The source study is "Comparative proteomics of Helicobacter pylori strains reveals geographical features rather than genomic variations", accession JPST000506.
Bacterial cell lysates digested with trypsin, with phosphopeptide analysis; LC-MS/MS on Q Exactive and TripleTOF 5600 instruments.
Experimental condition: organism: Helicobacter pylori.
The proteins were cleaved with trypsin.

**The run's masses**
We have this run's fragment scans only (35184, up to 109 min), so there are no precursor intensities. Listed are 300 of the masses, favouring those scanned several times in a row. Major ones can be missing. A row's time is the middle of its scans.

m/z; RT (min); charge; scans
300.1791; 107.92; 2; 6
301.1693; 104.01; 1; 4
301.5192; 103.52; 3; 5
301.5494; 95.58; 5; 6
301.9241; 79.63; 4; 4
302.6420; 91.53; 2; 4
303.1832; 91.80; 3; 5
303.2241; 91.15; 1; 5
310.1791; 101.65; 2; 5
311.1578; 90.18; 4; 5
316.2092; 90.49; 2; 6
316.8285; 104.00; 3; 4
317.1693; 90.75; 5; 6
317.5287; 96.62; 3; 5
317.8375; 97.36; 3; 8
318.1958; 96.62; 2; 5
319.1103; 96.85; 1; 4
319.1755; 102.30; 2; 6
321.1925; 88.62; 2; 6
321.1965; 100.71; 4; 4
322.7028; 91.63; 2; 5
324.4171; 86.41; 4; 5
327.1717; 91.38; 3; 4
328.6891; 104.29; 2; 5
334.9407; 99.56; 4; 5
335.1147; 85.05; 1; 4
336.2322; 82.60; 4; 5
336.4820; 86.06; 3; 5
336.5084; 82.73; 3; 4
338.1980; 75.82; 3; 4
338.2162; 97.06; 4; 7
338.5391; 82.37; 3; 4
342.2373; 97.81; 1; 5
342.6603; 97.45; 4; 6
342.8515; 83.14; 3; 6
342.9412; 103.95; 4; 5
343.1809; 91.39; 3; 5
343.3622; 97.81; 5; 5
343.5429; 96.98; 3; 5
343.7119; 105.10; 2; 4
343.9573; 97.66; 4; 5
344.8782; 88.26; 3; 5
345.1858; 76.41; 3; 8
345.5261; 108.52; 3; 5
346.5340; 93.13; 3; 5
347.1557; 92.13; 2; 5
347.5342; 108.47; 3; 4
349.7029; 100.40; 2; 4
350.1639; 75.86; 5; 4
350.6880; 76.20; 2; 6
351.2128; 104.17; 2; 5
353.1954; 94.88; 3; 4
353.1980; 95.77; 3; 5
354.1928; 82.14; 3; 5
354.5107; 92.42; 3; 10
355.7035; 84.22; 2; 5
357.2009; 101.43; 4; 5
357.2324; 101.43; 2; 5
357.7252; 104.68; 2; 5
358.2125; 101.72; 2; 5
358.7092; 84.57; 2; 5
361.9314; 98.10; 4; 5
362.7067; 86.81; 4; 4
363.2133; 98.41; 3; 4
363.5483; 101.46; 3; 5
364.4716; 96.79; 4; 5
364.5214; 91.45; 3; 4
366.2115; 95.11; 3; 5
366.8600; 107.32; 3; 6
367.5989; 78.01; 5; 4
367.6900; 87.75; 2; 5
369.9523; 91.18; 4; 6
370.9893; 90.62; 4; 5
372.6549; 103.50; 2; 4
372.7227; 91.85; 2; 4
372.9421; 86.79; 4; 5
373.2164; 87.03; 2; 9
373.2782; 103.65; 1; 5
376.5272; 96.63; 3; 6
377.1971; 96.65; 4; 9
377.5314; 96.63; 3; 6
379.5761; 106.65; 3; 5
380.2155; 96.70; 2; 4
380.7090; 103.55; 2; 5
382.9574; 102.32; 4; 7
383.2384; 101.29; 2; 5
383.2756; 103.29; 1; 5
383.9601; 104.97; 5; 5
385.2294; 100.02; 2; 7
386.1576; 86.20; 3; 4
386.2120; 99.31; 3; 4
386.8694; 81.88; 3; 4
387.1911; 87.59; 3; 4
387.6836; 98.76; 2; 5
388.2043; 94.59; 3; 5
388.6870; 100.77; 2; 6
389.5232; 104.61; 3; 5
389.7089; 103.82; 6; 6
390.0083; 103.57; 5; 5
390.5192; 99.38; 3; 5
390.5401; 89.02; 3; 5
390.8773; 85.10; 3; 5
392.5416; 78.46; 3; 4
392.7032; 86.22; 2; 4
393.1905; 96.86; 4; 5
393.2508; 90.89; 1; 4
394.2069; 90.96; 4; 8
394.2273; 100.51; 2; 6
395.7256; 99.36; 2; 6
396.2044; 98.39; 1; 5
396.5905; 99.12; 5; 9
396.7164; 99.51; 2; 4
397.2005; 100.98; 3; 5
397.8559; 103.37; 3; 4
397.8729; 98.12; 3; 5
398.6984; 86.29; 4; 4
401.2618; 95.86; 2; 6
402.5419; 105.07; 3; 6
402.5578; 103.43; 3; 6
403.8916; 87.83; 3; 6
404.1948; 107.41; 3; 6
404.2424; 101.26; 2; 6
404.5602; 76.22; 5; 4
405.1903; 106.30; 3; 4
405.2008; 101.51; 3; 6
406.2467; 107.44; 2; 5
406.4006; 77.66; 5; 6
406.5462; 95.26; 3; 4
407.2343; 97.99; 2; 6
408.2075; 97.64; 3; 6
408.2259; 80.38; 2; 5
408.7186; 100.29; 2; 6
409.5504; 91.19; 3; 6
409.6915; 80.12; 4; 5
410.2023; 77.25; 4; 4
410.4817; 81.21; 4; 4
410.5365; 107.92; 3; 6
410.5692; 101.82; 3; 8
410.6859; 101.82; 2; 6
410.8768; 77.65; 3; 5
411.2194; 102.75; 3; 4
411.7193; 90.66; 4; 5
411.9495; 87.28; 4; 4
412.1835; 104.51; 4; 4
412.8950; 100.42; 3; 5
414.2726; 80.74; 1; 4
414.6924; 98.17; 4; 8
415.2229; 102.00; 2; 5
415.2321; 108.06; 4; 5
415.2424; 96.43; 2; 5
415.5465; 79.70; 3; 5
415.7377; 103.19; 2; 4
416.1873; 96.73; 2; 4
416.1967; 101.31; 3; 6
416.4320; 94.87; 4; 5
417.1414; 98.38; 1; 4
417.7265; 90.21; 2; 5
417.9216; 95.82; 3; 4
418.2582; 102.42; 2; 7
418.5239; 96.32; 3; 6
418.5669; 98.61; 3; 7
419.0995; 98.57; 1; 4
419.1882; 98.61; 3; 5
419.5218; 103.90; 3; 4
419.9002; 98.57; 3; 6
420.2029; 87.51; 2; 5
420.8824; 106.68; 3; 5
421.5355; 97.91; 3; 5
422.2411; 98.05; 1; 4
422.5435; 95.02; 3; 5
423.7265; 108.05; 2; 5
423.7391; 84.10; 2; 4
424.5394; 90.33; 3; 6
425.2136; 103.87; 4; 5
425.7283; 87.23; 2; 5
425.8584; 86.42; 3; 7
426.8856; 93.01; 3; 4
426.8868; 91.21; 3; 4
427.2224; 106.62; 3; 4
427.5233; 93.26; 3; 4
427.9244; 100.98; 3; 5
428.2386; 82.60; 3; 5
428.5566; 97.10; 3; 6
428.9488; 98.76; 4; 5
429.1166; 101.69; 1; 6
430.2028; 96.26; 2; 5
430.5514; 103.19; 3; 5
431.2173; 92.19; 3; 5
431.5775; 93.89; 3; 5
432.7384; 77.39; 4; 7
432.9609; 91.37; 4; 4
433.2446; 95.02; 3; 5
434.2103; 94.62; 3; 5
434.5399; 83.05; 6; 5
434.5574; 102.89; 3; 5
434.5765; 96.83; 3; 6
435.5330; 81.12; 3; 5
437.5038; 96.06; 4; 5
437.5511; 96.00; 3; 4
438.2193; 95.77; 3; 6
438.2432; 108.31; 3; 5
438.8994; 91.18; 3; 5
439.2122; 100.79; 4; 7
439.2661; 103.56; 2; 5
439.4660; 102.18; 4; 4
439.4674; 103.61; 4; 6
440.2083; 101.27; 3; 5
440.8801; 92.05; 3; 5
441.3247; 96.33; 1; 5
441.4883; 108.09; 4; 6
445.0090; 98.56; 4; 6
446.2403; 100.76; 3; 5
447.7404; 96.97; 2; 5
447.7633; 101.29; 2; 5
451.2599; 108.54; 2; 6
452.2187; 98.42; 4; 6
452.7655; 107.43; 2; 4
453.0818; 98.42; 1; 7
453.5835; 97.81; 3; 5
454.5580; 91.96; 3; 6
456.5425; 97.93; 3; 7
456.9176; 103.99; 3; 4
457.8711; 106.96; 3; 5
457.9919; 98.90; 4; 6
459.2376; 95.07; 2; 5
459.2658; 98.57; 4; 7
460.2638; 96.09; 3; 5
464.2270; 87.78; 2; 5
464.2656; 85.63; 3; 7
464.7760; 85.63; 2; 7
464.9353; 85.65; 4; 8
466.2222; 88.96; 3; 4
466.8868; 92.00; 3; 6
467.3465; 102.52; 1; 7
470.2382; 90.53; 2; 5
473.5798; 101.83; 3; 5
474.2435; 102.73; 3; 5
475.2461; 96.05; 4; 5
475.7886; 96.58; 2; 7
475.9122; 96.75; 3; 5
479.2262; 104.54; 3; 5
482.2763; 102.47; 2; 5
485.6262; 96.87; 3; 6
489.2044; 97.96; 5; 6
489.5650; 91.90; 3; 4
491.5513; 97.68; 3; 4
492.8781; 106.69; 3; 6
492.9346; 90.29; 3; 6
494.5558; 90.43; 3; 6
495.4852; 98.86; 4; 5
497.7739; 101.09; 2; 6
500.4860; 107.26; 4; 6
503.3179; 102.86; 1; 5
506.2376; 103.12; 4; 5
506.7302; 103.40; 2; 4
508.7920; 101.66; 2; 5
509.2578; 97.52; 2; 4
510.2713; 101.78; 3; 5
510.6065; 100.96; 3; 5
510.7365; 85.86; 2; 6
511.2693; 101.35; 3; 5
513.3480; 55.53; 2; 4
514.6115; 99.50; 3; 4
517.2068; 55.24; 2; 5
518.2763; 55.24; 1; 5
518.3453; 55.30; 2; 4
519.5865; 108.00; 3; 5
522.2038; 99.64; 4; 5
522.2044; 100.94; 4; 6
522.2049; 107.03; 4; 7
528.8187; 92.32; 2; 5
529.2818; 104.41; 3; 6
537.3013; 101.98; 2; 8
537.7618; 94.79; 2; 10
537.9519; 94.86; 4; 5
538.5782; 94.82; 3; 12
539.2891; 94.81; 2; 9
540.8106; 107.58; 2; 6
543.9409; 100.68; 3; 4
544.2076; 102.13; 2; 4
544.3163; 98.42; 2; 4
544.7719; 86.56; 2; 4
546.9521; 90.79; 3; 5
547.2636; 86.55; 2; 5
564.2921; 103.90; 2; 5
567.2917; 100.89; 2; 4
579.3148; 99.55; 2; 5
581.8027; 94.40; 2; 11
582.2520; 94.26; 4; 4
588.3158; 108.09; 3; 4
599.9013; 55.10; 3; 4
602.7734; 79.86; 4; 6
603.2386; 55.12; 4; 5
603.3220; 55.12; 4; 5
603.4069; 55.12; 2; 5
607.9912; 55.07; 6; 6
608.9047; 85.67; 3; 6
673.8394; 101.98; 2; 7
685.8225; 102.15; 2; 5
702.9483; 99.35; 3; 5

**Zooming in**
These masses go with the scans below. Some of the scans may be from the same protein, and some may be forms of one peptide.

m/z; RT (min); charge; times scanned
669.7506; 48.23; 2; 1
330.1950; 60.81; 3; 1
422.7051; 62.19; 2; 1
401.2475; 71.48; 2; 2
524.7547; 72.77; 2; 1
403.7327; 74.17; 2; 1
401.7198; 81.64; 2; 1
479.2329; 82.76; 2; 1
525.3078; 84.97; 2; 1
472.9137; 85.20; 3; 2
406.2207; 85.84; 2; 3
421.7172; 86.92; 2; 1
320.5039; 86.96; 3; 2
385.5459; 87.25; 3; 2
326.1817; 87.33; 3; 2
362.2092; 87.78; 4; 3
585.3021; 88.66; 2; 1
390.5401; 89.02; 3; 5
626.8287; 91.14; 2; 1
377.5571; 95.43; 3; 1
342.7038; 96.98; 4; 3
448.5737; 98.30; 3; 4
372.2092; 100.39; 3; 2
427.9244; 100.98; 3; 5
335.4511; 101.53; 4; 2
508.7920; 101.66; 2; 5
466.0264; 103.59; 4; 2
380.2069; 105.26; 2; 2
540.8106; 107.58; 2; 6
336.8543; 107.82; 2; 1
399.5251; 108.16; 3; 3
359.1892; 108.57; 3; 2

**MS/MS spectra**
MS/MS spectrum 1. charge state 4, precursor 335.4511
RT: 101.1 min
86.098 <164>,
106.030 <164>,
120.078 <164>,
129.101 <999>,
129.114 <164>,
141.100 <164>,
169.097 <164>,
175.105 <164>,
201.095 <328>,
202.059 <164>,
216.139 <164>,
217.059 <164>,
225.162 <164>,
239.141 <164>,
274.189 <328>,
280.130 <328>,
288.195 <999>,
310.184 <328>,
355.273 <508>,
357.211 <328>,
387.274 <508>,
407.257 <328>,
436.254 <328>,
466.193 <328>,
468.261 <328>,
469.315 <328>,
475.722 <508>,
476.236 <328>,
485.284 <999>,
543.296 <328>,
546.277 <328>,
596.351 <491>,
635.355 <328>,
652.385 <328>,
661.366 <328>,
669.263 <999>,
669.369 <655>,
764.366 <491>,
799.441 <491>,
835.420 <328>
Possible peptides:
#1 KLINAEK[Carbamidomethyl]PNVR [45%]
#2 KLINAE[Carbamidomethyl]KPNVR [30%]
#3 anything else [25%]
Positional isomers that this scan does not fully resolve.
Protein: ATP-dependent zinc metalloprotease FtsH (ftsH, P71408), if the peptide is right
Fragment matches, taking the likeliest candidate:
- imm(L/I), 86.098
- imm(R), 129.114
- b2-NH3, 225.162
- y2, 274.189
- b3, 355.273
- y4-NH3, 468.261
- b4, 469.315
- y4, 485.284
- y6, 799.441

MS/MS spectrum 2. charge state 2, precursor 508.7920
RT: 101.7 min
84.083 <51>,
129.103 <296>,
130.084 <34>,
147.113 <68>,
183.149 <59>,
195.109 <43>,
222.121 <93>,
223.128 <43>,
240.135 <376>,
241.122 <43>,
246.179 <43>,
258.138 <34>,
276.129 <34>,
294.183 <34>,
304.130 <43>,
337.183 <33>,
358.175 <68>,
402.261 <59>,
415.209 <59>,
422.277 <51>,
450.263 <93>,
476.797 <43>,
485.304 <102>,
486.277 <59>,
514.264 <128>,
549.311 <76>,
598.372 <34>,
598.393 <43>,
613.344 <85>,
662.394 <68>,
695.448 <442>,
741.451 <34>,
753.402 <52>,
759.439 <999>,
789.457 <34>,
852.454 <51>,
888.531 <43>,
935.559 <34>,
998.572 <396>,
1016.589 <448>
Possible peptides:
#1 EKPLM[Oxidation]GVVK [99%]
Protein: Co-chaperonin GroES (groES, P0A0R3)
Fragment matches:
- imm(K-NH3), 84.083
- y1-H2O, 129.103
- y1-NH3, 130.084
- y1, 147.113
- b2-H2O, 240.135
- b2-NH3, 241.122
- y2, 246.179
- b2, 258.138
- int. M[Oxidation]GV, 304.130
- b3-H2O, 337.183
- int. PLM[Oxidation], 358.175
- y4, 402.261
- b4-H2O, 450.263
- precursor-CH4SO^2, 476.797
- y5-CH4SO, 485.304
- int. KPLM[Oxidation], 486.277
- int. PLM[Oxidation]GV, 514.264
- y5, 549.311
- y6-CH4SO, 598.393
- y6, 662.394
- y7-CH4SO, 695.448
- b7-H2O, 753.402
- y7, 759.439
- b8-H2O, 852.454
- precursor, 1016.589

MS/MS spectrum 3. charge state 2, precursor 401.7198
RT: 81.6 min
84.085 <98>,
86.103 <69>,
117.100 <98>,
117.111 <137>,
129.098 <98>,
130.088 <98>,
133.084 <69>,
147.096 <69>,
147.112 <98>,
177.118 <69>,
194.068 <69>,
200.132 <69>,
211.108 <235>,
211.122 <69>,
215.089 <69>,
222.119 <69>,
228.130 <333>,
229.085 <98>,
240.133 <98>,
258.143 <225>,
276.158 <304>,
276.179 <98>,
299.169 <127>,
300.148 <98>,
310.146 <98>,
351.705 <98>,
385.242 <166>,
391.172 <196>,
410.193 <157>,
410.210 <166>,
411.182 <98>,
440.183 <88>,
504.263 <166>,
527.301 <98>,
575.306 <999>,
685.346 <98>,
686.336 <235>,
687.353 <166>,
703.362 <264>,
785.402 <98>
Possible peptides:
#1 VQALDEK [99%]
Protein: Neuraminyllactose-binding hemagglutinin (hpaA, Q48254)
Fragment matches:
- y1-H2O, 129.098
- y1-NH3, 130.088
- y1, 147.112
- a2, 200.132
- b2-NH3, 211.108
- b2, 228.130
- y2-H2O, 258.143
- y2, 276.158
- b3, 299.169
- int. ALD, 300.148
- y3, 391.172
- y4, 504.263
- b5, 527.301
- y5, 575.306
- y6-H2O, 685.346
- y6-NH3, 686.336
- y6, 703.362

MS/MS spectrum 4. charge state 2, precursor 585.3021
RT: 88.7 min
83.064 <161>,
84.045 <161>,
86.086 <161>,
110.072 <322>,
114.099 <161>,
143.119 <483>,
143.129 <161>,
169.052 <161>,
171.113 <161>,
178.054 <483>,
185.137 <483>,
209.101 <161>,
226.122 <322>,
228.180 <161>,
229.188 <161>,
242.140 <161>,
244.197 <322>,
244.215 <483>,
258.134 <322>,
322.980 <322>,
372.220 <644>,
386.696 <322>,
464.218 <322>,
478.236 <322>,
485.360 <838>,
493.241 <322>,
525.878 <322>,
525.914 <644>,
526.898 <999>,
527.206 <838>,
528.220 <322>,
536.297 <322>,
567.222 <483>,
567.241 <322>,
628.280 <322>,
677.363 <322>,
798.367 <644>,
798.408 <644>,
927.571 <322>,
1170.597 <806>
Possible peptides:
#1 GIQGHAAYPQK [90%]
Protein: a variant or close relative of Succinyl-diaminopimelate desuccinylase (dapE, O25002)
Fragment matches:
- imm(Q-NH3), 84.045
- imm(H), 110.072
- a2, 143.119
- b2, 171.113
- y3, 372.220
- b5, 493.241
- y6, 677.363
- b8, 798.408

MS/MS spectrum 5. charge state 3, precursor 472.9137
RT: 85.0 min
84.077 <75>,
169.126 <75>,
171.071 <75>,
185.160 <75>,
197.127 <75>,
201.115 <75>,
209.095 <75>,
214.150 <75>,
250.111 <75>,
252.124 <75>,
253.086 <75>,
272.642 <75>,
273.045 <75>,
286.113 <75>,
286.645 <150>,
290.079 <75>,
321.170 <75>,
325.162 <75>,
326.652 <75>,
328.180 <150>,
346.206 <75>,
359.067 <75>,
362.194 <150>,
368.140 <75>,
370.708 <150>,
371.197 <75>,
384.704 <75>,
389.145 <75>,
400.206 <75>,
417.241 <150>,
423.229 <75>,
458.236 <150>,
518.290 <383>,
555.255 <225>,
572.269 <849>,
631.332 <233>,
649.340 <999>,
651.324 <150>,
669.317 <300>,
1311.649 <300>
Possible peptides:
#1 SGANKNPVMTAQAK [98%]
Protein: Cytochrome c-553 (jhp_1148, Q9ZJZ9)
Fragment matches:
- int. PV, 197.127
- y2-NH3, 201.115
- b6^2, 286.645
- y6^2, 325.162
- b7-NH3^2, 326.652
- y3, 346.206
- int. GANK, 371.197
- b8^2, 384.704
- y4-NH3, 400.206
- y4, 417.241
- y8^2, 423.229
- b5, 458.236
- y5, 518.290
- b6-NH3, 555.255
- b6, 572.269
- y6-H2O, 631.332
- y6, 649.340
- b7-H2O, 651.324
- b7, 669.317
- y13-H2O, 1311.649

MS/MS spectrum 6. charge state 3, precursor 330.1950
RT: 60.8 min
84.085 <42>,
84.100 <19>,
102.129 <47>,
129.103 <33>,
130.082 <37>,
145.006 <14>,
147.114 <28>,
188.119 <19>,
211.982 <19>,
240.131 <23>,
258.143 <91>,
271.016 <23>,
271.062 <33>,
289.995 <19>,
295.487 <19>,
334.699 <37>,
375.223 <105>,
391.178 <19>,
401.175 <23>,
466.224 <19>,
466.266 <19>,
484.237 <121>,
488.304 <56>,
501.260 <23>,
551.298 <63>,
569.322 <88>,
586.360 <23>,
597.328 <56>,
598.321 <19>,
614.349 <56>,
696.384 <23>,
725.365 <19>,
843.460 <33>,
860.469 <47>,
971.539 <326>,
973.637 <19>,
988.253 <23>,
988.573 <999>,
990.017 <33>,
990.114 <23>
Possible peptides:
#1 KKEDLVEK [99%]
Protein: C4-type zinc ribbon domain-containing protein (HGK51_04675, A0ABD7CCL2)
Fragment matches:
- b2^2, 129.103
- y1-NH3, 130.082
- y1, 147.114
- y3^2, 188.119
- y2-H2O, 258.143
- y3, 375.223
- b4-NH3, 484.237
- y4, 488.304
- b4, 501.260
- a5, 586.360
- b5-NH3, 597.328
- b5-NH3 M+1, 598.321
- b5, 614.349
- b6-NH3, 696.384
- y7-NH3, 843.460
- y7, 860.469
- precursor, 988.573

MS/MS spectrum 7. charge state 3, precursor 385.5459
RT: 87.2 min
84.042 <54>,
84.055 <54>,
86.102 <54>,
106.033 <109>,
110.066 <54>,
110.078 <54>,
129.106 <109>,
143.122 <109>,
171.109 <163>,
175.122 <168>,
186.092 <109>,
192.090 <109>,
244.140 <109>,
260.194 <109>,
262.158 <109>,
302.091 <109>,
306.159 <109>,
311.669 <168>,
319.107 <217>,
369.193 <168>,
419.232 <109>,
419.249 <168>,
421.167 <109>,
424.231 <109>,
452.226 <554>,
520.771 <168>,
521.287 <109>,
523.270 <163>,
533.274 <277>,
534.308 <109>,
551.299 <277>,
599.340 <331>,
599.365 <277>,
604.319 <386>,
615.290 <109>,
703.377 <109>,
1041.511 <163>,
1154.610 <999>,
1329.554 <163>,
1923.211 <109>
Possible peptides:
#1 SRAHVANIMR [99%]
Protein: Probable chromosome-partitioning protein ParB (parB, O25758)
Fragment matches:
- y1, 175.122
- b2, 244.140
- y2, 306.159
- b6^2, 311.669
- y3, 419.249
- b4, 452.226
- y4, 533.274
- y9^2, 534.308
- b5, 551.299
- y5, 604.319
- y6, 703.377
- precursor, 1154.610

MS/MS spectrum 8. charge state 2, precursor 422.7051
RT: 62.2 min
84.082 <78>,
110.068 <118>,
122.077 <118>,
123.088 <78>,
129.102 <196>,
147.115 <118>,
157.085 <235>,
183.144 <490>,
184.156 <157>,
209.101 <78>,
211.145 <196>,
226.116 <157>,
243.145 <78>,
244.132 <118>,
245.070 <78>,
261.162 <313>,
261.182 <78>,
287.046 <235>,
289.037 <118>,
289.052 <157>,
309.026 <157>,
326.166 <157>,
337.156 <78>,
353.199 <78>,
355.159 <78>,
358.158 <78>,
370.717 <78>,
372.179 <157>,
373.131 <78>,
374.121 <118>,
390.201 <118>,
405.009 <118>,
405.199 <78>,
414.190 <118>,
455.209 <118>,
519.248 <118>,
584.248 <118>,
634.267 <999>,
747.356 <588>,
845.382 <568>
Possible peptides:
#1 PIDEENK [99%]
Protein: Lon protease (lon, P55995)
Fragment matches:
- imm(K-NH3), 84.082
- y1-H2O, 129.102
- y1, 147.115
- a2, 183.144
- b2, 211.145
- y2-H2O, 243.145
- y2-NH3, 244.132
- y2, 261.162
- b3, 326.166
- int. IDE, 358.158
- y3-H2O, 372.179
- int. EEN, 373.131
- int. DEE, 374.121
- y3, 390.201
- precursor-NH3^2, 414.190
- b4, 455.209
- y4, 519.248
- b5, 584.248
- y5, 634.267
- y6, 747.356

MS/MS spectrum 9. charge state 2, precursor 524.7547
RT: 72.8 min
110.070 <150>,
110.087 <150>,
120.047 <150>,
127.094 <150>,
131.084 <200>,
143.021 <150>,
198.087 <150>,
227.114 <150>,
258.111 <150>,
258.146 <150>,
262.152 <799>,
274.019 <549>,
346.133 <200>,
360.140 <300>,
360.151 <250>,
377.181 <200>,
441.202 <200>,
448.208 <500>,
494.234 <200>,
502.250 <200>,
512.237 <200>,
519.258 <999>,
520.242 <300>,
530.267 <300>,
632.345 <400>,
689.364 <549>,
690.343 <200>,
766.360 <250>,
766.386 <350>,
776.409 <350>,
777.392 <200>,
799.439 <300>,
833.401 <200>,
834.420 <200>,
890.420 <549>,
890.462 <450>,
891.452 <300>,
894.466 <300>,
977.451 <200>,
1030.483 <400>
Possible peptides:
#1 ASGGSGIAADSR [99%]
Protein: Penicillin-binding protein activator LpoB (lpoB, A0AB37UYN0)
Fragment matches:
- a2, 131.084
- b3-H2O, 198.087
- int. AAD, 258.111
- int. SGI, 258.146
- y2, 262.152
- b5, 360.151
- y3, 377.181
- y4, 448.208
- b7-H2O, 512.237
- y5, 519.258
- b7, 530.267
- y6, 632.345
- y7, 689.364
- y8, 776.409
- y9, 833.401
- y10, 890.420
- y11, 977.451

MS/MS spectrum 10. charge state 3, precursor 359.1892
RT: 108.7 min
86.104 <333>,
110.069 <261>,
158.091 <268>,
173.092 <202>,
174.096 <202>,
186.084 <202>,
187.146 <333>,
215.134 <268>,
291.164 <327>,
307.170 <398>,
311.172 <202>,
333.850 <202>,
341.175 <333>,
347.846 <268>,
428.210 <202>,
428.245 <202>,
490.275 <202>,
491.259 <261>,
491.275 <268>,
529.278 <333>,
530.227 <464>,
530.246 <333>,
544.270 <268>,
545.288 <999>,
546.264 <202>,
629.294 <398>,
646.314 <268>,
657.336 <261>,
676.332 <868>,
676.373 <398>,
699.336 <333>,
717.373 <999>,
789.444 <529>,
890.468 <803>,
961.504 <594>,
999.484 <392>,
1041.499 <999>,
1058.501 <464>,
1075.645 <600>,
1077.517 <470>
Possible peptides:
#1 NATLFTHSGK [99%]
Protein: Queuine tRNA-ribosyltransferase (tgt, A0A7K1NYG5)
Fragment matches:
- imm(H), 110.069
- a2, 158.091
- b2, 186.084
- y3, 291.164
- y4, 428.210
- y5, 529.278
- b5-NH3, 530.246
- y6, 676.332
- y7, 789.444
- y8, 890.468
- y9, 961.504

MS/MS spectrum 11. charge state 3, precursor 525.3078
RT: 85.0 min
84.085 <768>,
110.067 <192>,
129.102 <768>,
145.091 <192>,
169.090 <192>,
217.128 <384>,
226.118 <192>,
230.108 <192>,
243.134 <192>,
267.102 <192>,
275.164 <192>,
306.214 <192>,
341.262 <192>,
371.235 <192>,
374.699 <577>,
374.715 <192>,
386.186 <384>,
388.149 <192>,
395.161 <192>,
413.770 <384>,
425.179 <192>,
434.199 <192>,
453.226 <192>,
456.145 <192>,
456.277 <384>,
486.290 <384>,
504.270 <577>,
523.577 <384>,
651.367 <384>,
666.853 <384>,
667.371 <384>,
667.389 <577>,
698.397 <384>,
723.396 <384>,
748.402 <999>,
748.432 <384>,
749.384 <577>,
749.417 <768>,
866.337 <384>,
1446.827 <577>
Possible peptides:
#1 KLVDNKKPFTQQK [99%]
Protein: a variant or close relative of Cag pathogenicity island protein 7 (cag7, A0A2Z5VEQ1)
Fragment matches:
- y1-H2O, 129.102
- y2, 275.164
- b3, 341.262
- int. NKK, 371.235
- y6^2, 374.699
- y3-NH3, 386.186
- b7^2, 413.770
- b4, 456.277
- y4, 504.270
- y5, 651.367
- y11^2, 666.853
- b6, 698.397
- y12^2, 723.396
- y6, 748.402
- y6 M+1, 749.417

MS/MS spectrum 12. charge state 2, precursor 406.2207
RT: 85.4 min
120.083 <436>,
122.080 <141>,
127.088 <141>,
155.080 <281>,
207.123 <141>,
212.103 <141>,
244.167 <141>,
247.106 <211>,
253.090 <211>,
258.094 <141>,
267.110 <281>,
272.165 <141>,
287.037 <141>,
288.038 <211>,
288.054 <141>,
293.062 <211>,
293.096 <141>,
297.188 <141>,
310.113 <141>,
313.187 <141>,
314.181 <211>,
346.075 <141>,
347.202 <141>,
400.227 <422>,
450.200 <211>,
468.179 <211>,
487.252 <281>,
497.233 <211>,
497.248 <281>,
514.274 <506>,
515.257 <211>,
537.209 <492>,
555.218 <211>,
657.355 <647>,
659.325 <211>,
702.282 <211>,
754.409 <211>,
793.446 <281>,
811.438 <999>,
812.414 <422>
Possible peptides:
#1 GPGLENPK [99%]
Protein: Aspartate--tRNA(Asp/Asn) ligase (aspS, A0AAE7P6W5)
Fragment matches:
- a2, 127.088
- b2, 155.080
- b3, 212.103
- y2, 244.167
- y4, 487.252
- y6, 657.355
- y7, 754.409
- precursor, 811.438
Further peaks fit a co-eluting peptide: HDGGTSFNQPR, 3+, precursor 405.86. Ions: b2 253.090, b3 310.113, y3 400.227, b5 468.179, y4 514.274, b6 555.218, b7 702.282

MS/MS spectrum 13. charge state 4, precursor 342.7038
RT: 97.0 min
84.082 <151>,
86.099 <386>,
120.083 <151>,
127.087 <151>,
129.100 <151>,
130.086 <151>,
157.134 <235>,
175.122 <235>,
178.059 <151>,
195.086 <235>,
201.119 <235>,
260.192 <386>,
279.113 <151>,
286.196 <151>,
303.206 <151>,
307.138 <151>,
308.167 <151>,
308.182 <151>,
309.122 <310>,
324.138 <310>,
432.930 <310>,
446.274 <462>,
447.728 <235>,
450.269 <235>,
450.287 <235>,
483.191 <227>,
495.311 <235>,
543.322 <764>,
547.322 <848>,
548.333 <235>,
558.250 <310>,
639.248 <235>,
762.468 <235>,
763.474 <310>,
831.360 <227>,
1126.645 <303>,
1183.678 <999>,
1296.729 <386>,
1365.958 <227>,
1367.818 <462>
Possible peptides:
#1 AIGHNISKPFKR [99%]
Protein: Aspartate--tRNA(Asp/Asn) ligase (aspS, A0AAE7P6W5)
Fragment matches:
- imm(K-NH3), 84.082
- imm(L/I), 86.099
- imm(F), 120.083
- a2, 157.134
- y1, 175.122
- int. GH, 195.086
- y2-NH3, 286.196
- y2, 303.206
- y11^3, 432.930
- y3, 450.287
- y8^2, 495.311
- y4, 547.322
- y4 M+1, 548.333
- y6, 762.468
- y9, 1126.645
- y10, 1183.678
- y11, 1296.729
- precursor, 1367.818

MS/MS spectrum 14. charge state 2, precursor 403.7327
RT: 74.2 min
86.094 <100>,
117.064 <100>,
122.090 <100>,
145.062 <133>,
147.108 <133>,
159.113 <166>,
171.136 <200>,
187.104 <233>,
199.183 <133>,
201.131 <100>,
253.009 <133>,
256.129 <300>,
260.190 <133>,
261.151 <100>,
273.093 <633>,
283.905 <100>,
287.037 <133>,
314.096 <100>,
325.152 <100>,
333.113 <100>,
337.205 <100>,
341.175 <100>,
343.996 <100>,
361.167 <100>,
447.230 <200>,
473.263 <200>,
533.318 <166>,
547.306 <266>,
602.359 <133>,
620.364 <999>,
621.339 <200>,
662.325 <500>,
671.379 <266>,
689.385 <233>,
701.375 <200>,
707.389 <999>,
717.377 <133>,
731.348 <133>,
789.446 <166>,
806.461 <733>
Possible peptides:
#1 VSSATTLK [75%]
#2 VSSTATLK [10%]
#3 anything else [15%]
More than one peptide fits the precursor and some of the fragments.
Fragment matches, taking the likeliest candidate:
- imm(L/I), 86.094
- y1, 147.108
- a2, 159.113
- b2, 187.104
- b3-H2O, 256.129
- y2, 260.190
- int. SATT, 361.167
- y5, 533.318
- y6-H2O, 602.359
- y6, 620.364
- y7-H2O, 689.385
- y7, 707.389

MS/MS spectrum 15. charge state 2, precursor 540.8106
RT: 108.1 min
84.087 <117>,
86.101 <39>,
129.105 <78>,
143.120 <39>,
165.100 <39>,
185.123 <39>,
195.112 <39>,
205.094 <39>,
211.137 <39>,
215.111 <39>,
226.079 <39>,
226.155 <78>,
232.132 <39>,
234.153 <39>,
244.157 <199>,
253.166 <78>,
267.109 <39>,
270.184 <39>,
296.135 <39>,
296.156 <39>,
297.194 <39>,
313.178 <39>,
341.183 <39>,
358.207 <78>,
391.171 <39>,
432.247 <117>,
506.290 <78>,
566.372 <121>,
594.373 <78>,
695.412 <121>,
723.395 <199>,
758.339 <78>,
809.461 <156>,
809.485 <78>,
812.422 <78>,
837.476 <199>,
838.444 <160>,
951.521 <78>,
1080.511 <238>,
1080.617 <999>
Possible peptides:
#1 LRGPGLENPK [90%]
Protein: Aspartate--tRNA(Asp/Asn) ligase (aspS, A0AAE7P6W5)
Fragment matches:
- y2-H2O, 226.155
- b5-H2O^2, 232.132
- y2, 244.157
- b2-NH3, 253.166
- b2, 270.184
- y3-NH3, 341.183
- y3, 358.207
- a6, 566.372
- b6, 594.373
- a7, 695.412
- b7, 723.395
- a8, 809.461
- b8, 837.476

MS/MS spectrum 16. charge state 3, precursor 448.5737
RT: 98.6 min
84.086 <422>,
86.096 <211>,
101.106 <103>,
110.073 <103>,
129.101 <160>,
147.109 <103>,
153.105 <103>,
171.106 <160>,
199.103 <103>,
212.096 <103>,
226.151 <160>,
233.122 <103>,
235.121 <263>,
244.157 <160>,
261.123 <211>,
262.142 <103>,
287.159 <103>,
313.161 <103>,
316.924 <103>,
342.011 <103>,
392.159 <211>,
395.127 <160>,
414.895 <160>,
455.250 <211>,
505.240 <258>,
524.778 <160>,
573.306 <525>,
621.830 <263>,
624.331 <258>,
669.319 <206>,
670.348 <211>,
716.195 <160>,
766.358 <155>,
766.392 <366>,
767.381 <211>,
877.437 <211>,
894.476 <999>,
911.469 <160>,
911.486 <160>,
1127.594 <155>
Possible peptides:
#1 TPPHLQNTPNPK [99%]
Protein: Campylobacter invasion antigen D C-terminal domain-containing protein (EGW01_03080, A0A3N5DHG6)
Fragment matches:
- imm(L/I), 86.096
- imm(K), 101.106
- imm(H), 110.073
- y1-H2O, 129.101
- y1, 147.109
- a2, 171.106
- b2, 199.103
- y2-H2O, 226.151
- int. PH, 235.121
- y2, 244.157
- y4, 455.250
- y9^2, 524.778
- y10^2, 573.306
- y11^2, 621.830
- y6, 670.348
- y8-NH3, 894.476
- y8, 911.486
- y10-H2O, 1127.594

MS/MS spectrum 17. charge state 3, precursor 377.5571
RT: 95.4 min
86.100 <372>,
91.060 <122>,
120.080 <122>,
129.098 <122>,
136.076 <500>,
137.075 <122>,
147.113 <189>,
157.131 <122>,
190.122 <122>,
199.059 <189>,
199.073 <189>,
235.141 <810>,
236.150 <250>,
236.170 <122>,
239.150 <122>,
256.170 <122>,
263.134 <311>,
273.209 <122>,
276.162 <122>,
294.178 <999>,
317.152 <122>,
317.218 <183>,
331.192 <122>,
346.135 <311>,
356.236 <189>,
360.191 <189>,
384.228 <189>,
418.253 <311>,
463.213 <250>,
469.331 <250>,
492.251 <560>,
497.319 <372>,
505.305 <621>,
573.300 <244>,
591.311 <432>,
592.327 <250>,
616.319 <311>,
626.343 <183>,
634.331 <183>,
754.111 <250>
Possible peptides:
#1 VRQIESSAIK [99%]
Protein: RNA polymerase sigma factor RpoD (rpoD, Q9ZMY3)
Fragment matches:
- b2-NH3^2, 120.080
- y1-H2O, 129.098
- y1, 147.113
- b2-NH3, 239.150
- b2, 256.170
- a3, 356.236
- b3, 384.228
- y4, 418.253
- b4, 497.319
- y5, 505.305
- y6-H2O, 616.319
- b5, 626.343
- y6, 634.331

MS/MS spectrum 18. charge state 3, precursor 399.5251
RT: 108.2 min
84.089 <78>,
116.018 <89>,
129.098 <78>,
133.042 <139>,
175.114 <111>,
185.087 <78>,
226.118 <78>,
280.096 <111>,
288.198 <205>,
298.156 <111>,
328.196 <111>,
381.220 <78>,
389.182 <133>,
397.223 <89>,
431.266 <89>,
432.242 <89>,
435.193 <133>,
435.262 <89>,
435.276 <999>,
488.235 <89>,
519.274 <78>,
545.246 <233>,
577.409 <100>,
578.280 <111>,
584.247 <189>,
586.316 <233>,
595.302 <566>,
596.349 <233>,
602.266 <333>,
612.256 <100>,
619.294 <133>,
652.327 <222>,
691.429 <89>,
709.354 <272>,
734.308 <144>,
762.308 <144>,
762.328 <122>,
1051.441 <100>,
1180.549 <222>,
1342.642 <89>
Possible peptides:
#1 KQAC[Carbamidomethyl]GGC[Carbamidomethyl]FIR [99%]
Protein: C4-type zinc ribbon domain-containing protein (HGK51_04675, A0ABD7CCL2)
Fragment matches:
- imm(C(cam)), 133.042
- y1, 175.114
- y2, 288.198
- y4^2, 298.156
- b3, 328.196
- y7^2, 435.193
- y3, 435.276
- b4, 488.235
- b5, 545.246
- y4-NH3, 578.280
- b6-H2O, 584.247
- y4, 595.302
- b6, 602.266
- y5, 652.327
- y6, 709.354
- a7, 734.308
- b7, 762.308
- y9-NH3, 1051.441

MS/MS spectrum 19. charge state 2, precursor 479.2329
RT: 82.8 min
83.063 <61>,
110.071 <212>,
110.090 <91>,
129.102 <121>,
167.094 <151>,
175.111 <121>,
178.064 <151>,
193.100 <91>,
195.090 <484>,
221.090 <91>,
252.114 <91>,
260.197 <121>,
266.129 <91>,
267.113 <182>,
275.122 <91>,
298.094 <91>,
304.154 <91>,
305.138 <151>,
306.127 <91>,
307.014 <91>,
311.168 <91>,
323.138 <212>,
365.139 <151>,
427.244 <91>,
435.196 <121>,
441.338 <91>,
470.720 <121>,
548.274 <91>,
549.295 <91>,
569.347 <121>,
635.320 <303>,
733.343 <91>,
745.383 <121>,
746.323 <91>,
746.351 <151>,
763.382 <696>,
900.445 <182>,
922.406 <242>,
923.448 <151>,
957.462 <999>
Possible peptides: unidentified

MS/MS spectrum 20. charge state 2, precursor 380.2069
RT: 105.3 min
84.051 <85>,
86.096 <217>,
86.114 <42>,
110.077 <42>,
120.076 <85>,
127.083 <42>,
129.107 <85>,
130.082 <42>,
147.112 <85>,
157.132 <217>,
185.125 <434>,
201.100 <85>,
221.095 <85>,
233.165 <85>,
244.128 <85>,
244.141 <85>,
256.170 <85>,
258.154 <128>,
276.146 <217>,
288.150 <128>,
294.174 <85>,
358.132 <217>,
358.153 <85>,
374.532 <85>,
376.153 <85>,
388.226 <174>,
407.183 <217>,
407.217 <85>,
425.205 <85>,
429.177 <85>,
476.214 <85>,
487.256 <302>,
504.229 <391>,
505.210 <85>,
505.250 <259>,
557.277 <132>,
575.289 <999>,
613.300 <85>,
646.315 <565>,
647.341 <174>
Possible peptides:
#1 LAAPMEK [99%]
Protein: a variant or close relative of Cell division protein FtsA (ftsA, Q9ZKM3)
Fragment matches:
- imm(L/I), 86.096
- y1-NH3, 130.082
- y1, 147.112
- a2, 157.132
- b2, 185.125
- b3, 256.170
- y2-H2O, 258.154
- y2, 276.146
- y5^2, 288.150
- y3, 407.183
- int. APME, 429.177
- y4, 504.229
- y5-H2O, 557.277
- y5, 575.289
- b6, 613.300
- y6, 646.315

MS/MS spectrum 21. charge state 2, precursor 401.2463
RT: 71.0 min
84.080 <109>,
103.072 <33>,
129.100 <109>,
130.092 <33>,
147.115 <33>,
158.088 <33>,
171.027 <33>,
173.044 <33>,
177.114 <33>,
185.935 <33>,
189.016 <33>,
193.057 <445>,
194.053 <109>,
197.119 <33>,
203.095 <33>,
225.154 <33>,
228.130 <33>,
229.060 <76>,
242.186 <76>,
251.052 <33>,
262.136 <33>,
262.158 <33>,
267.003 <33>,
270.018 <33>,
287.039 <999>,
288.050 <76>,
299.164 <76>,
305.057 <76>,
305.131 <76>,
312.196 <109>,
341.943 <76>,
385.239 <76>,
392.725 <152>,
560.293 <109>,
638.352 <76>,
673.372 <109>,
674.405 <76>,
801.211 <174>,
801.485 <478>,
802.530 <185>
Possible peptides:
#1 KLNAIDK [85%]
#2 KINALDK [5%]
I/L variants: identical fragment masses.
Protein: RNA polymerase sigma factor RpoD (rpoD, Q9ZMY3)
Fragment matches, taking the likeliest candidate:
- imm(K-NH3), 84.080
- y1-H2O, 129.100
- y1, 147.115
- b2-NH3, 225.154
- b2, 242.186
- y2, 262.136
- b5-NH3^2, 262.158
- precursor-NH3^2, 392.725
- y5, 560.293
- b6-NH3, 638.352
- y6, 673.372

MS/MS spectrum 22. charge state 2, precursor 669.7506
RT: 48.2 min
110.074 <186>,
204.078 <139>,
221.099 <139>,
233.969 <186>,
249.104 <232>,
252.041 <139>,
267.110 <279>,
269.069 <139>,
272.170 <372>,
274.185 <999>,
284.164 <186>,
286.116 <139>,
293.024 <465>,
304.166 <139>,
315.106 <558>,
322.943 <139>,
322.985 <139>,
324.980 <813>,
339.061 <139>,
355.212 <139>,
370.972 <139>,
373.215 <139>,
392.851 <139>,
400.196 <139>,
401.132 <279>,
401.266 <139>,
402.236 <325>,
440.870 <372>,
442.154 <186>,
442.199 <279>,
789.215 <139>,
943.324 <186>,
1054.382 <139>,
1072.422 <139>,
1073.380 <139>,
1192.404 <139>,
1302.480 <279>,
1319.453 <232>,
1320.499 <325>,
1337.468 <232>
Possible peptides:
#1 EHESC[Carbamidomethyl]C[Carbamidomethyl]HDHK [90%]
Protein: a variant or close relative of Co-chaperonin GroES (groES, P0A0R3)
Fragment matches:
- imm(H), 110.074
- b2-H2O, 249.104
- b2, 267.110
- y2, 284.164
- y7, 943.324
- y8-H2O, 1054.382
- y8, 1072.422
- b9, 1192.404

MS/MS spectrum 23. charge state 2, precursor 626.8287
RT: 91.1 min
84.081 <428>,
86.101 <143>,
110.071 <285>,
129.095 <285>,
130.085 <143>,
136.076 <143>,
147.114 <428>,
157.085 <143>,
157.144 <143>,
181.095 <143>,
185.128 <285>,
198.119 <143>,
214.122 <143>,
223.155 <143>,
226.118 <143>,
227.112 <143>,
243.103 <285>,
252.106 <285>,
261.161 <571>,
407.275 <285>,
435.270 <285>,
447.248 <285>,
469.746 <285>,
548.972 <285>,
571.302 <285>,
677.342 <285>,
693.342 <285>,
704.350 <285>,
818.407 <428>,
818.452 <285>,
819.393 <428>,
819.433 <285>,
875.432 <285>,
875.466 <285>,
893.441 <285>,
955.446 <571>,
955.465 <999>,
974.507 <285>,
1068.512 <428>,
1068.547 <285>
Possible peptides:
#1 IALHNQESVNK [90%]
Protein: a variant or close relative of site-specific DNA-methyltransferase (adenine-specific) (F7218_06880, A0A7K1P1S2)
Fragment matches:
- imm(K-NH3), 84.081
- imm(H), 110.071
- y1-NH3, 130.085
- y1, 147.114
- b2, 185.128
- int. VN, 214.122
- int. HN, 252.106
- y2, 261.161
- a4, 407.275
- b4, 435.270
- y4, 447.248
- y6, 704.350
- y7, 818.407
- b8-H2O, 875.432
- b8, 893.441
- y8, 955.465
- b9-H2O, 974.507
- y9, 1068.547

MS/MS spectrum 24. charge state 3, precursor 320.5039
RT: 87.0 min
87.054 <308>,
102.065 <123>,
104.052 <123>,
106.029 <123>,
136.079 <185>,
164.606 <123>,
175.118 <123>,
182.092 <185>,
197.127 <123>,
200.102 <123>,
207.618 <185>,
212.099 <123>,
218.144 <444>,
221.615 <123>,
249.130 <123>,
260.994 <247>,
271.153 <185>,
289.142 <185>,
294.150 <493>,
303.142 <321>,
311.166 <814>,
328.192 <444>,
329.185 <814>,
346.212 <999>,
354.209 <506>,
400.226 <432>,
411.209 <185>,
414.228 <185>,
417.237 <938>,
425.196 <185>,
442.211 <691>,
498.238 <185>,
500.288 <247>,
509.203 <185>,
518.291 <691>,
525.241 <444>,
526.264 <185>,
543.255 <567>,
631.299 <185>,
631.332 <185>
Compared with scan 5, this peptide measures about 457.23 Da lighter. Recurring here: scan 5's y3, y4 and y5.
Possible peptides:
#1 NPVMTAQAK [99%]
Protein: Cytochrome c-553 (jhp_1148, Q9ZJZ9)
Fragment matches:
- a1, 87.054
- imm(M), 104.052
- int. PV, 197.127
- int. AQ, 200.102
- b2, 212.099
- y2, 218.144
- b3-NH3, 294.150
- b3, 311.166
- y3-H2O, 328.192
- y3-NH3, 329.185
- y3, 346.212
- y4-NH3, 400.226
- y8-H2O^2, 414.228
- y4, 417.237
- b4-NH3, 425.196
- b4, 442.211
- y5-H2O, 500.288
- y5, 518.291
- b5-H2O, 525.241
- b5, 543.255
- y6-H2O, 631.332

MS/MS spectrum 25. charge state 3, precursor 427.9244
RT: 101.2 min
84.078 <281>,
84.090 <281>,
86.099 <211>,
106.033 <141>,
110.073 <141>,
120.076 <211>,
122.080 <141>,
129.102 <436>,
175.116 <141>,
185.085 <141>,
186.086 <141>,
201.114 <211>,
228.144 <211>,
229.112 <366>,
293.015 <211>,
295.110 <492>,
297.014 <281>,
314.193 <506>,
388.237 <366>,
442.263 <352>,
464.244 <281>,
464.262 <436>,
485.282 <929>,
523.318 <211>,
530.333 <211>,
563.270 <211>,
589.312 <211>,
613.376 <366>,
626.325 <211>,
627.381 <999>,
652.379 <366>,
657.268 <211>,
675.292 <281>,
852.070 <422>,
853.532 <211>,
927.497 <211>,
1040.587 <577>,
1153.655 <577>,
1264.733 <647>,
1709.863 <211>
Possible peptides:
#1 KLINAEKPNVR [99%]
Protein: ATP-dependent zinc metalloprotease FtsH (ftsH, P71408)
Fragment matches:
- imm(K-NH3), 84.078
- imm(L/I), 86.099
- y1, 175.116
- y3, 388.237
- y8^2, 464.262
- y4, 485.282
- b5-NH3, 523.318
- y5, 613.376
- b6-NH3, 652.379
- y8, 927.497
- y9, 1040.587
- y10, 1153.655

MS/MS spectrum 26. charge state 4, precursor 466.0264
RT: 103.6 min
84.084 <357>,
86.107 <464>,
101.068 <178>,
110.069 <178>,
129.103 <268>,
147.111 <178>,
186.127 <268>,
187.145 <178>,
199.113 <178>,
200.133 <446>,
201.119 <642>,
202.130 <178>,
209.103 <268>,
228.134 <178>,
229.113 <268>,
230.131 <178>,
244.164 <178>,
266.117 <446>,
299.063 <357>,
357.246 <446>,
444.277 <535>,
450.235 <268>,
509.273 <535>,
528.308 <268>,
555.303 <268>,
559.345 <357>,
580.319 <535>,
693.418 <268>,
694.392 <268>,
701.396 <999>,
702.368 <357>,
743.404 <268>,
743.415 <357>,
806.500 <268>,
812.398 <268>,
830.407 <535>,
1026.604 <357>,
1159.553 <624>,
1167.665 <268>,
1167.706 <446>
Possible peptides:
#1 KRNESKPTILLAHQPK isolated at M+1 [80%]
#2 KRDESKPTILLAHQPK [10%]
More than one peptide fits the precursor and some of the fragments.
Protein: Metallophosphoesterase (F7218_01505, A0A7K1NYU0), if the peptide is right
Fragment matches, taking the likeliest candidate:
- imm(Q), 101.068
- imm(H), 110.069
- y1-H2O, 129.103
- y1, 147.111
- b3^2, 200.133
- y2, 244.164
- y4, 509.273
- b4, 528.308
- y10^2, 559.345
- y5, 580.319
- y6, 693.418
- b6, 743.415
- y7, 806.500
- b10, 1167.665

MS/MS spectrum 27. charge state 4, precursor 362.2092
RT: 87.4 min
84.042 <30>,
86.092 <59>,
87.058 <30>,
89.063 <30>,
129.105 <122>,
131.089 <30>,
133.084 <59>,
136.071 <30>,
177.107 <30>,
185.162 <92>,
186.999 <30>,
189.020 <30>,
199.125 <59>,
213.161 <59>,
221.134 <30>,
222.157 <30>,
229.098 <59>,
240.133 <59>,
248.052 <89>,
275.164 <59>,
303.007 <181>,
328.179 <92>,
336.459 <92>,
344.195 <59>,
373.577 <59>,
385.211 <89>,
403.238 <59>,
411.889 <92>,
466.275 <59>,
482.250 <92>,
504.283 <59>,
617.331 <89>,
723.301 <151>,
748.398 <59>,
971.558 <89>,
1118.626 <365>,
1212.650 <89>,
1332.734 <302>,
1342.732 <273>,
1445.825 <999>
Compared with scan 11, this peptide measures about 128.09 Da lighter. The peaks in common include scan 11's y2 and y6. Moved by the same mass: scan 11's b4 to 328.179 (b3 here).
Possible peptides:
#1 LVDNKKPFTQQK [99%]
Protein: a variant or close relative of Cag pathogenicity island protein 7 (cag7, A0A2Z5VEQ1)
Fragment matches:
- imm(Q-NH3), 84.042
- imm(N), 87.058
- y1-H2O, 129.105
- a2, 185.162
- b2, 213.161
- y2, 275.164
- b3, 328.179
- y3, 403.238
- y10^3, 411.889
- y4, 504.283
- y10^2, 617.331
- y6, 748.398
- y9, 1118.626
- y11, 1332.734
- precursor, 1445.825

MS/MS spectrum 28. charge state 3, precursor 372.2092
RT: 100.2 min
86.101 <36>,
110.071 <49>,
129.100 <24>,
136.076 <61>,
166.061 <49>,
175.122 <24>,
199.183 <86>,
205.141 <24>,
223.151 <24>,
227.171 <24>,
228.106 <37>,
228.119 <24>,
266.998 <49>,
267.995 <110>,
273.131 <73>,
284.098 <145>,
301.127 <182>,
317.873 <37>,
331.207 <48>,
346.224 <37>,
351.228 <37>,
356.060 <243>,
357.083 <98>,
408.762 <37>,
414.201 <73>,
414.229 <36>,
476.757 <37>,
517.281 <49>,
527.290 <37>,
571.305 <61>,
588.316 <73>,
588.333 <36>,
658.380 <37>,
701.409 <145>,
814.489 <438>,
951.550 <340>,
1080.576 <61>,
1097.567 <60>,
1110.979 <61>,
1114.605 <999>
Possible peptides:
#1 YHLIAGERR [99%]
Protein: Probable chromosome-partitioning protein ParB (parB, O25758)
Fragment matches:
- imm(H), 110.071
- imm(Y), 136.076
- y1, 175.122
- int. LI-CO, 199.183
- int. LI, 227.171
- a2, 273.131
- b2, 301.127
- y2, 331.207
- b3, 414.201
- y4, 517.281
- b4, 527.290
- y5-NH3, 571.305
- y5, 588.316
- y6, 701.409
- y7, 814.489
- y8, 951.550
- precursor, 1114.605

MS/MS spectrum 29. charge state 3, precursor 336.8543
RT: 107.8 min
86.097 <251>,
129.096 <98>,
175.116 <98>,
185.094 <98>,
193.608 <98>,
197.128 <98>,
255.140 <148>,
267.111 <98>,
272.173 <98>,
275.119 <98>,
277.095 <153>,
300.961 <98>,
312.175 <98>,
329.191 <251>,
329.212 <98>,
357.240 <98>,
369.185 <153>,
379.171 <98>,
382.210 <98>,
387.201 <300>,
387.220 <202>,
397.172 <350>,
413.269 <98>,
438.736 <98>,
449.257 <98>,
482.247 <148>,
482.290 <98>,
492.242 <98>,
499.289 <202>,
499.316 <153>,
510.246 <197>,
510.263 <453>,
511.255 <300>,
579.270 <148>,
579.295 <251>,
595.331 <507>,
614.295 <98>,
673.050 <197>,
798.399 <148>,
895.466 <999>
Possible peptides:
#1 [Carbamidomethyl]-AKELTYAR [35%]
#2 AKE[Carbamidomethyl]LTYAR [10%]
#3 AK[Carbamidomethyl]ELTYAR [10%]
#4 NALISTYAR [10%]
#5 anything else [35%]
Protein: Queuine tRNA-ribosyltransferase (tgt, A0A7K1NYG5), if the peptide is right
Fragment matches, taking the likeliest candidate:
- imm(L/I), 86.097
- y1, 175.116
- b3-NH3^2, 185.094
- b3^2, 193.608
- y5^2, 312.175
- b3-NH3, 369.185
- b6^2, 382.210
- b4-NH3, 482.247
- y4-H2O, 492.242
- b4, 499.289
- y4, 510.263

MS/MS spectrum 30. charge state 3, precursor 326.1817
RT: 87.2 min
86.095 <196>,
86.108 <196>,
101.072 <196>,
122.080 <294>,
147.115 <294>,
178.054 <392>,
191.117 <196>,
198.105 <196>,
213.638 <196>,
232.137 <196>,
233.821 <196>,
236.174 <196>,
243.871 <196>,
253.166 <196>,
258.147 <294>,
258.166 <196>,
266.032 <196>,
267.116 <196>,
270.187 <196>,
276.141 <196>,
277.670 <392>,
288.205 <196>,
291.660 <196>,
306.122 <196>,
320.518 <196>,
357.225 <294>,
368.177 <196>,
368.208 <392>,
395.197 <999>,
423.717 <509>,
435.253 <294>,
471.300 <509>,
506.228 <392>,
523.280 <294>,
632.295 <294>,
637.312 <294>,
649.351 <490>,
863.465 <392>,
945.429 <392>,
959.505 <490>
Possible peptides:
#1 LRSPQYGR [99%]
Protein: RNA polymerase sigma factor RpoD (rpoD, Q9ZMY3)
Fragment matches:
- imm(L/I), 86.095
- imm(Q), 101.072
- y3^2, 198.105
- y2, 232.137
- b2-NH3, 253.166
- b2, 270.187
- precursor-NH3^3, 320.518
- b3, 357.225
- y3, 395.197
- y7-NH3^2, 423.717
- y4-NH3, 506.228
- y4, 523.280
- y7, 863.465

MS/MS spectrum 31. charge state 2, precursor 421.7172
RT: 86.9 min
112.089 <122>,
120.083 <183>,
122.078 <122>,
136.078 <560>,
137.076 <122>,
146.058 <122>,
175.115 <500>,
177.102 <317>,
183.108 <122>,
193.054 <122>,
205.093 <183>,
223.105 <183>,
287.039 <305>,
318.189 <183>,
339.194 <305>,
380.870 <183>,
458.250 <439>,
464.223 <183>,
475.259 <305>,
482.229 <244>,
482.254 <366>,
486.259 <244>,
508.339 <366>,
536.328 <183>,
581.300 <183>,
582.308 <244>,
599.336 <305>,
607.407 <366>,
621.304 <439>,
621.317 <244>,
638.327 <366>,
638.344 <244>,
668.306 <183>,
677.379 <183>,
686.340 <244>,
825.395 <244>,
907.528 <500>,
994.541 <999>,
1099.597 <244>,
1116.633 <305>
Possible peptides:
#1 GFYSGRR [80%]
#2 anything else [20%]
Protein: Large ribosomal subunit protein bL20 (rplT, A0A0L0Q7E5), if the peptide is right
Fragment matches:
- imm(F), 120.083
- imm(Y), 136.078
- y1, 175.115
- a2, 177.102
- b2, 205.093
- y4-NH3, 458.250
- int. YSGR, 464.223
- y4, 475.259
- y5-NH3, 621.304
- y5, 638.344
- b6, 668.306

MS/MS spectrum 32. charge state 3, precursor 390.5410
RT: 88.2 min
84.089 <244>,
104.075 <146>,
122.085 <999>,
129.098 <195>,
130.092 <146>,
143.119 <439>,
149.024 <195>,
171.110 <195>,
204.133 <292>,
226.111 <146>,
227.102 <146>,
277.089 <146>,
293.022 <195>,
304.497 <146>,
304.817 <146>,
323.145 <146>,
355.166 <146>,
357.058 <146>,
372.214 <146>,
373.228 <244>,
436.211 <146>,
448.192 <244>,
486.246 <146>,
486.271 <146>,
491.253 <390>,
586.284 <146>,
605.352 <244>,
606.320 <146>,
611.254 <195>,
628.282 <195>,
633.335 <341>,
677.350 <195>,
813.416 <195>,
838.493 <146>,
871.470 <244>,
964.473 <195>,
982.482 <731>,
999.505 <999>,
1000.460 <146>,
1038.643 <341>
The same neutral mass as scan 4, in a different charge state and at about the same time. Shared peaks include that scan's b2, y3 and y6.
Possible peptides:
#1 GIQGHAAYPQK [99%]
Protein: a variant or close relative of Succinyl-diaminopimelate desuccinylase (dapE, O25002)
Fragment matches:
- y1-H2O, 129.098
- a2, 143.119
- b2, 171.110
- int. QGH, 323.145
- y3, 372.214
- y8^2, 436.211
- y5, 606.320
- y6, 677.350
- y8, 871.470
- y9-NH3, 982.482
- y9, 999.505

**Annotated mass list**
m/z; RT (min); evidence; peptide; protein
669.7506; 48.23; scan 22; EHESC[Carbamidomethyl]C[Carbamidomethyl]HDHK; a variant or close relative of groES
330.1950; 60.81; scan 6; KKEDLVEK; C4-type zinc ribbon domain-containing protein (A0ABD7CCL2)
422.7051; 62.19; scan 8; PIDEENK; lon
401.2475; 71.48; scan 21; KLNAIDK; rpoD
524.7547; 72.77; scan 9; ASGGSGIAADSR; lpoB
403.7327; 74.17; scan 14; VSSATTLK (uncertain); -
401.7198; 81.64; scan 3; VQALDEK; hpaA
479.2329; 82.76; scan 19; unknown; -
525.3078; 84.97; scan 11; KLVDNKKPFTQQK; a variant or close relative of cag7
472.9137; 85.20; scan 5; SGANKNPVMTAQAK; jhp_1148
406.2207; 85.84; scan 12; GPGLENPK; aspS
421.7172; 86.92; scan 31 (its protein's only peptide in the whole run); GFYSGRR (uncertain); rplT, if the peptide is right (rests on one peptide)
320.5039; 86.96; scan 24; NPVMTAQAK; jhp_1148
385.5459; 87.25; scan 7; SRAHVANIMR; parB
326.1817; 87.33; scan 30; LRSPQYGR; rpoD
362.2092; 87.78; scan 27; LVDNKKPFTQQK; a variant or close relative of cag7
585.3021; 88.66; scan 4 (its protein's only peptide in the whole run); GIQGHAAYPQK; a variant or close relative of dapE (rests on one peptide)
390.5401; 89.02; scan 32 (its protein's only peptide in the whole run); GIQGHAAYPQK; a variant or close relative of dapE (rests on one peptide)
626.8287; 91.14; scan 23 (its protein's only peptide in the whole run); IALHNQESVNK; a variant or close relative of site-specific DNA-methyltransferase (adenine-specific) (A0A7K1P1S2) (rests on one peptide)
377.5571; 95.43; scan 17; VRQIESSAIK; rpoD
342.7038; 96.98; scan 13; AIGHNISKPFKR; aspS
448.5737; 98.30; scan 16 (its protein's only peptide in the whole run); TPPHLQNTPNPK; Campylobacter invasion antigen D C-terminal domain-containing protein (A0A3N5DHG6) (rests on one peptide)
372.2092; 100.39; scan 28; YHLIAGERR; parB
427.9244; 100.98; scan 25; KLINAEKPNVR; ftsH
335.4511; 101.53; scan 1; KLINAEK[Carbamidomethyl]PNVR (only a guess); ftsH, if the peptide is right
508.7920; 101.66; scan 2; EKPLM[Oxidation]GVVK; groES
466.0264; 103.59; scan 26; KRNESKPTILLAHQPK isolated at M+1 (uncertain); Metallophosphoesterase (A0A7K1NYU0), if the peptide is right
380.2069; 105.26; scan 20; LAAPMEK; a variant or close relative of ftsA
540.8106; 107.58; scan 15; LRGPGLENPK; aspS
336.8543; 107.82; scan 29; [Carbamidomethyl]-AKELTYAR (only a guess); tgt, if the peptide is right
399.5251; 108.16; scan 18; KQAC[Carbamidomethyl]GGC[Carbamidomethyl]FIR; C4-type zinc ribbon domain-containing protein (A0ABD7CCL2)
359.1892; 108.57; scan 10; NATLFTHSGK; tgt

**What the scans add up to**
- Scans 2 and 22: 2 peptides of Co-chaperonin GroES (groES, P0A0R3) or of its close relatives.
- Scans 5 and 24: 2 peptides of Cytochrome c-553 (jhp_1148, Q9ZJZ9). These scans cover residues 65-78 of its 96 residues.
- Scans 6 and 18: 2 peptides of C4-type zinc ribbon domain-containing protein (HGK51_04675, A0ABD7CCL2). These scans cover residues 163-170 and 196-205 of its 258 residues.
- Scans 7 and 28: 2 peptides of Probable chromosome-partitioning protein ParB (parB, O25758). These scans cover residues 82-90 and 158-167 of its 290 residues.
- Scans 11 and 27: 2 peptides of Cag pathogenicity island protein 7 (cag7, A0A2Z5VEQ1) or of its close relatives.
- Scans 12, 13 and 15: 3 peptides of Aspartate--tRNA(Asp/Asn) ligase (aspS, A0AAE7P6W5). These scans cover residues 76-85 and 258-269 of its 577 residues.
- Scans 17, 21 and 30: 3 peptides of RNA polymerase sigma factor RpoD (rpoD, Q9ZMY3). These scans cover residues 127-133, 655-664 and 666-673 of its 681 residues.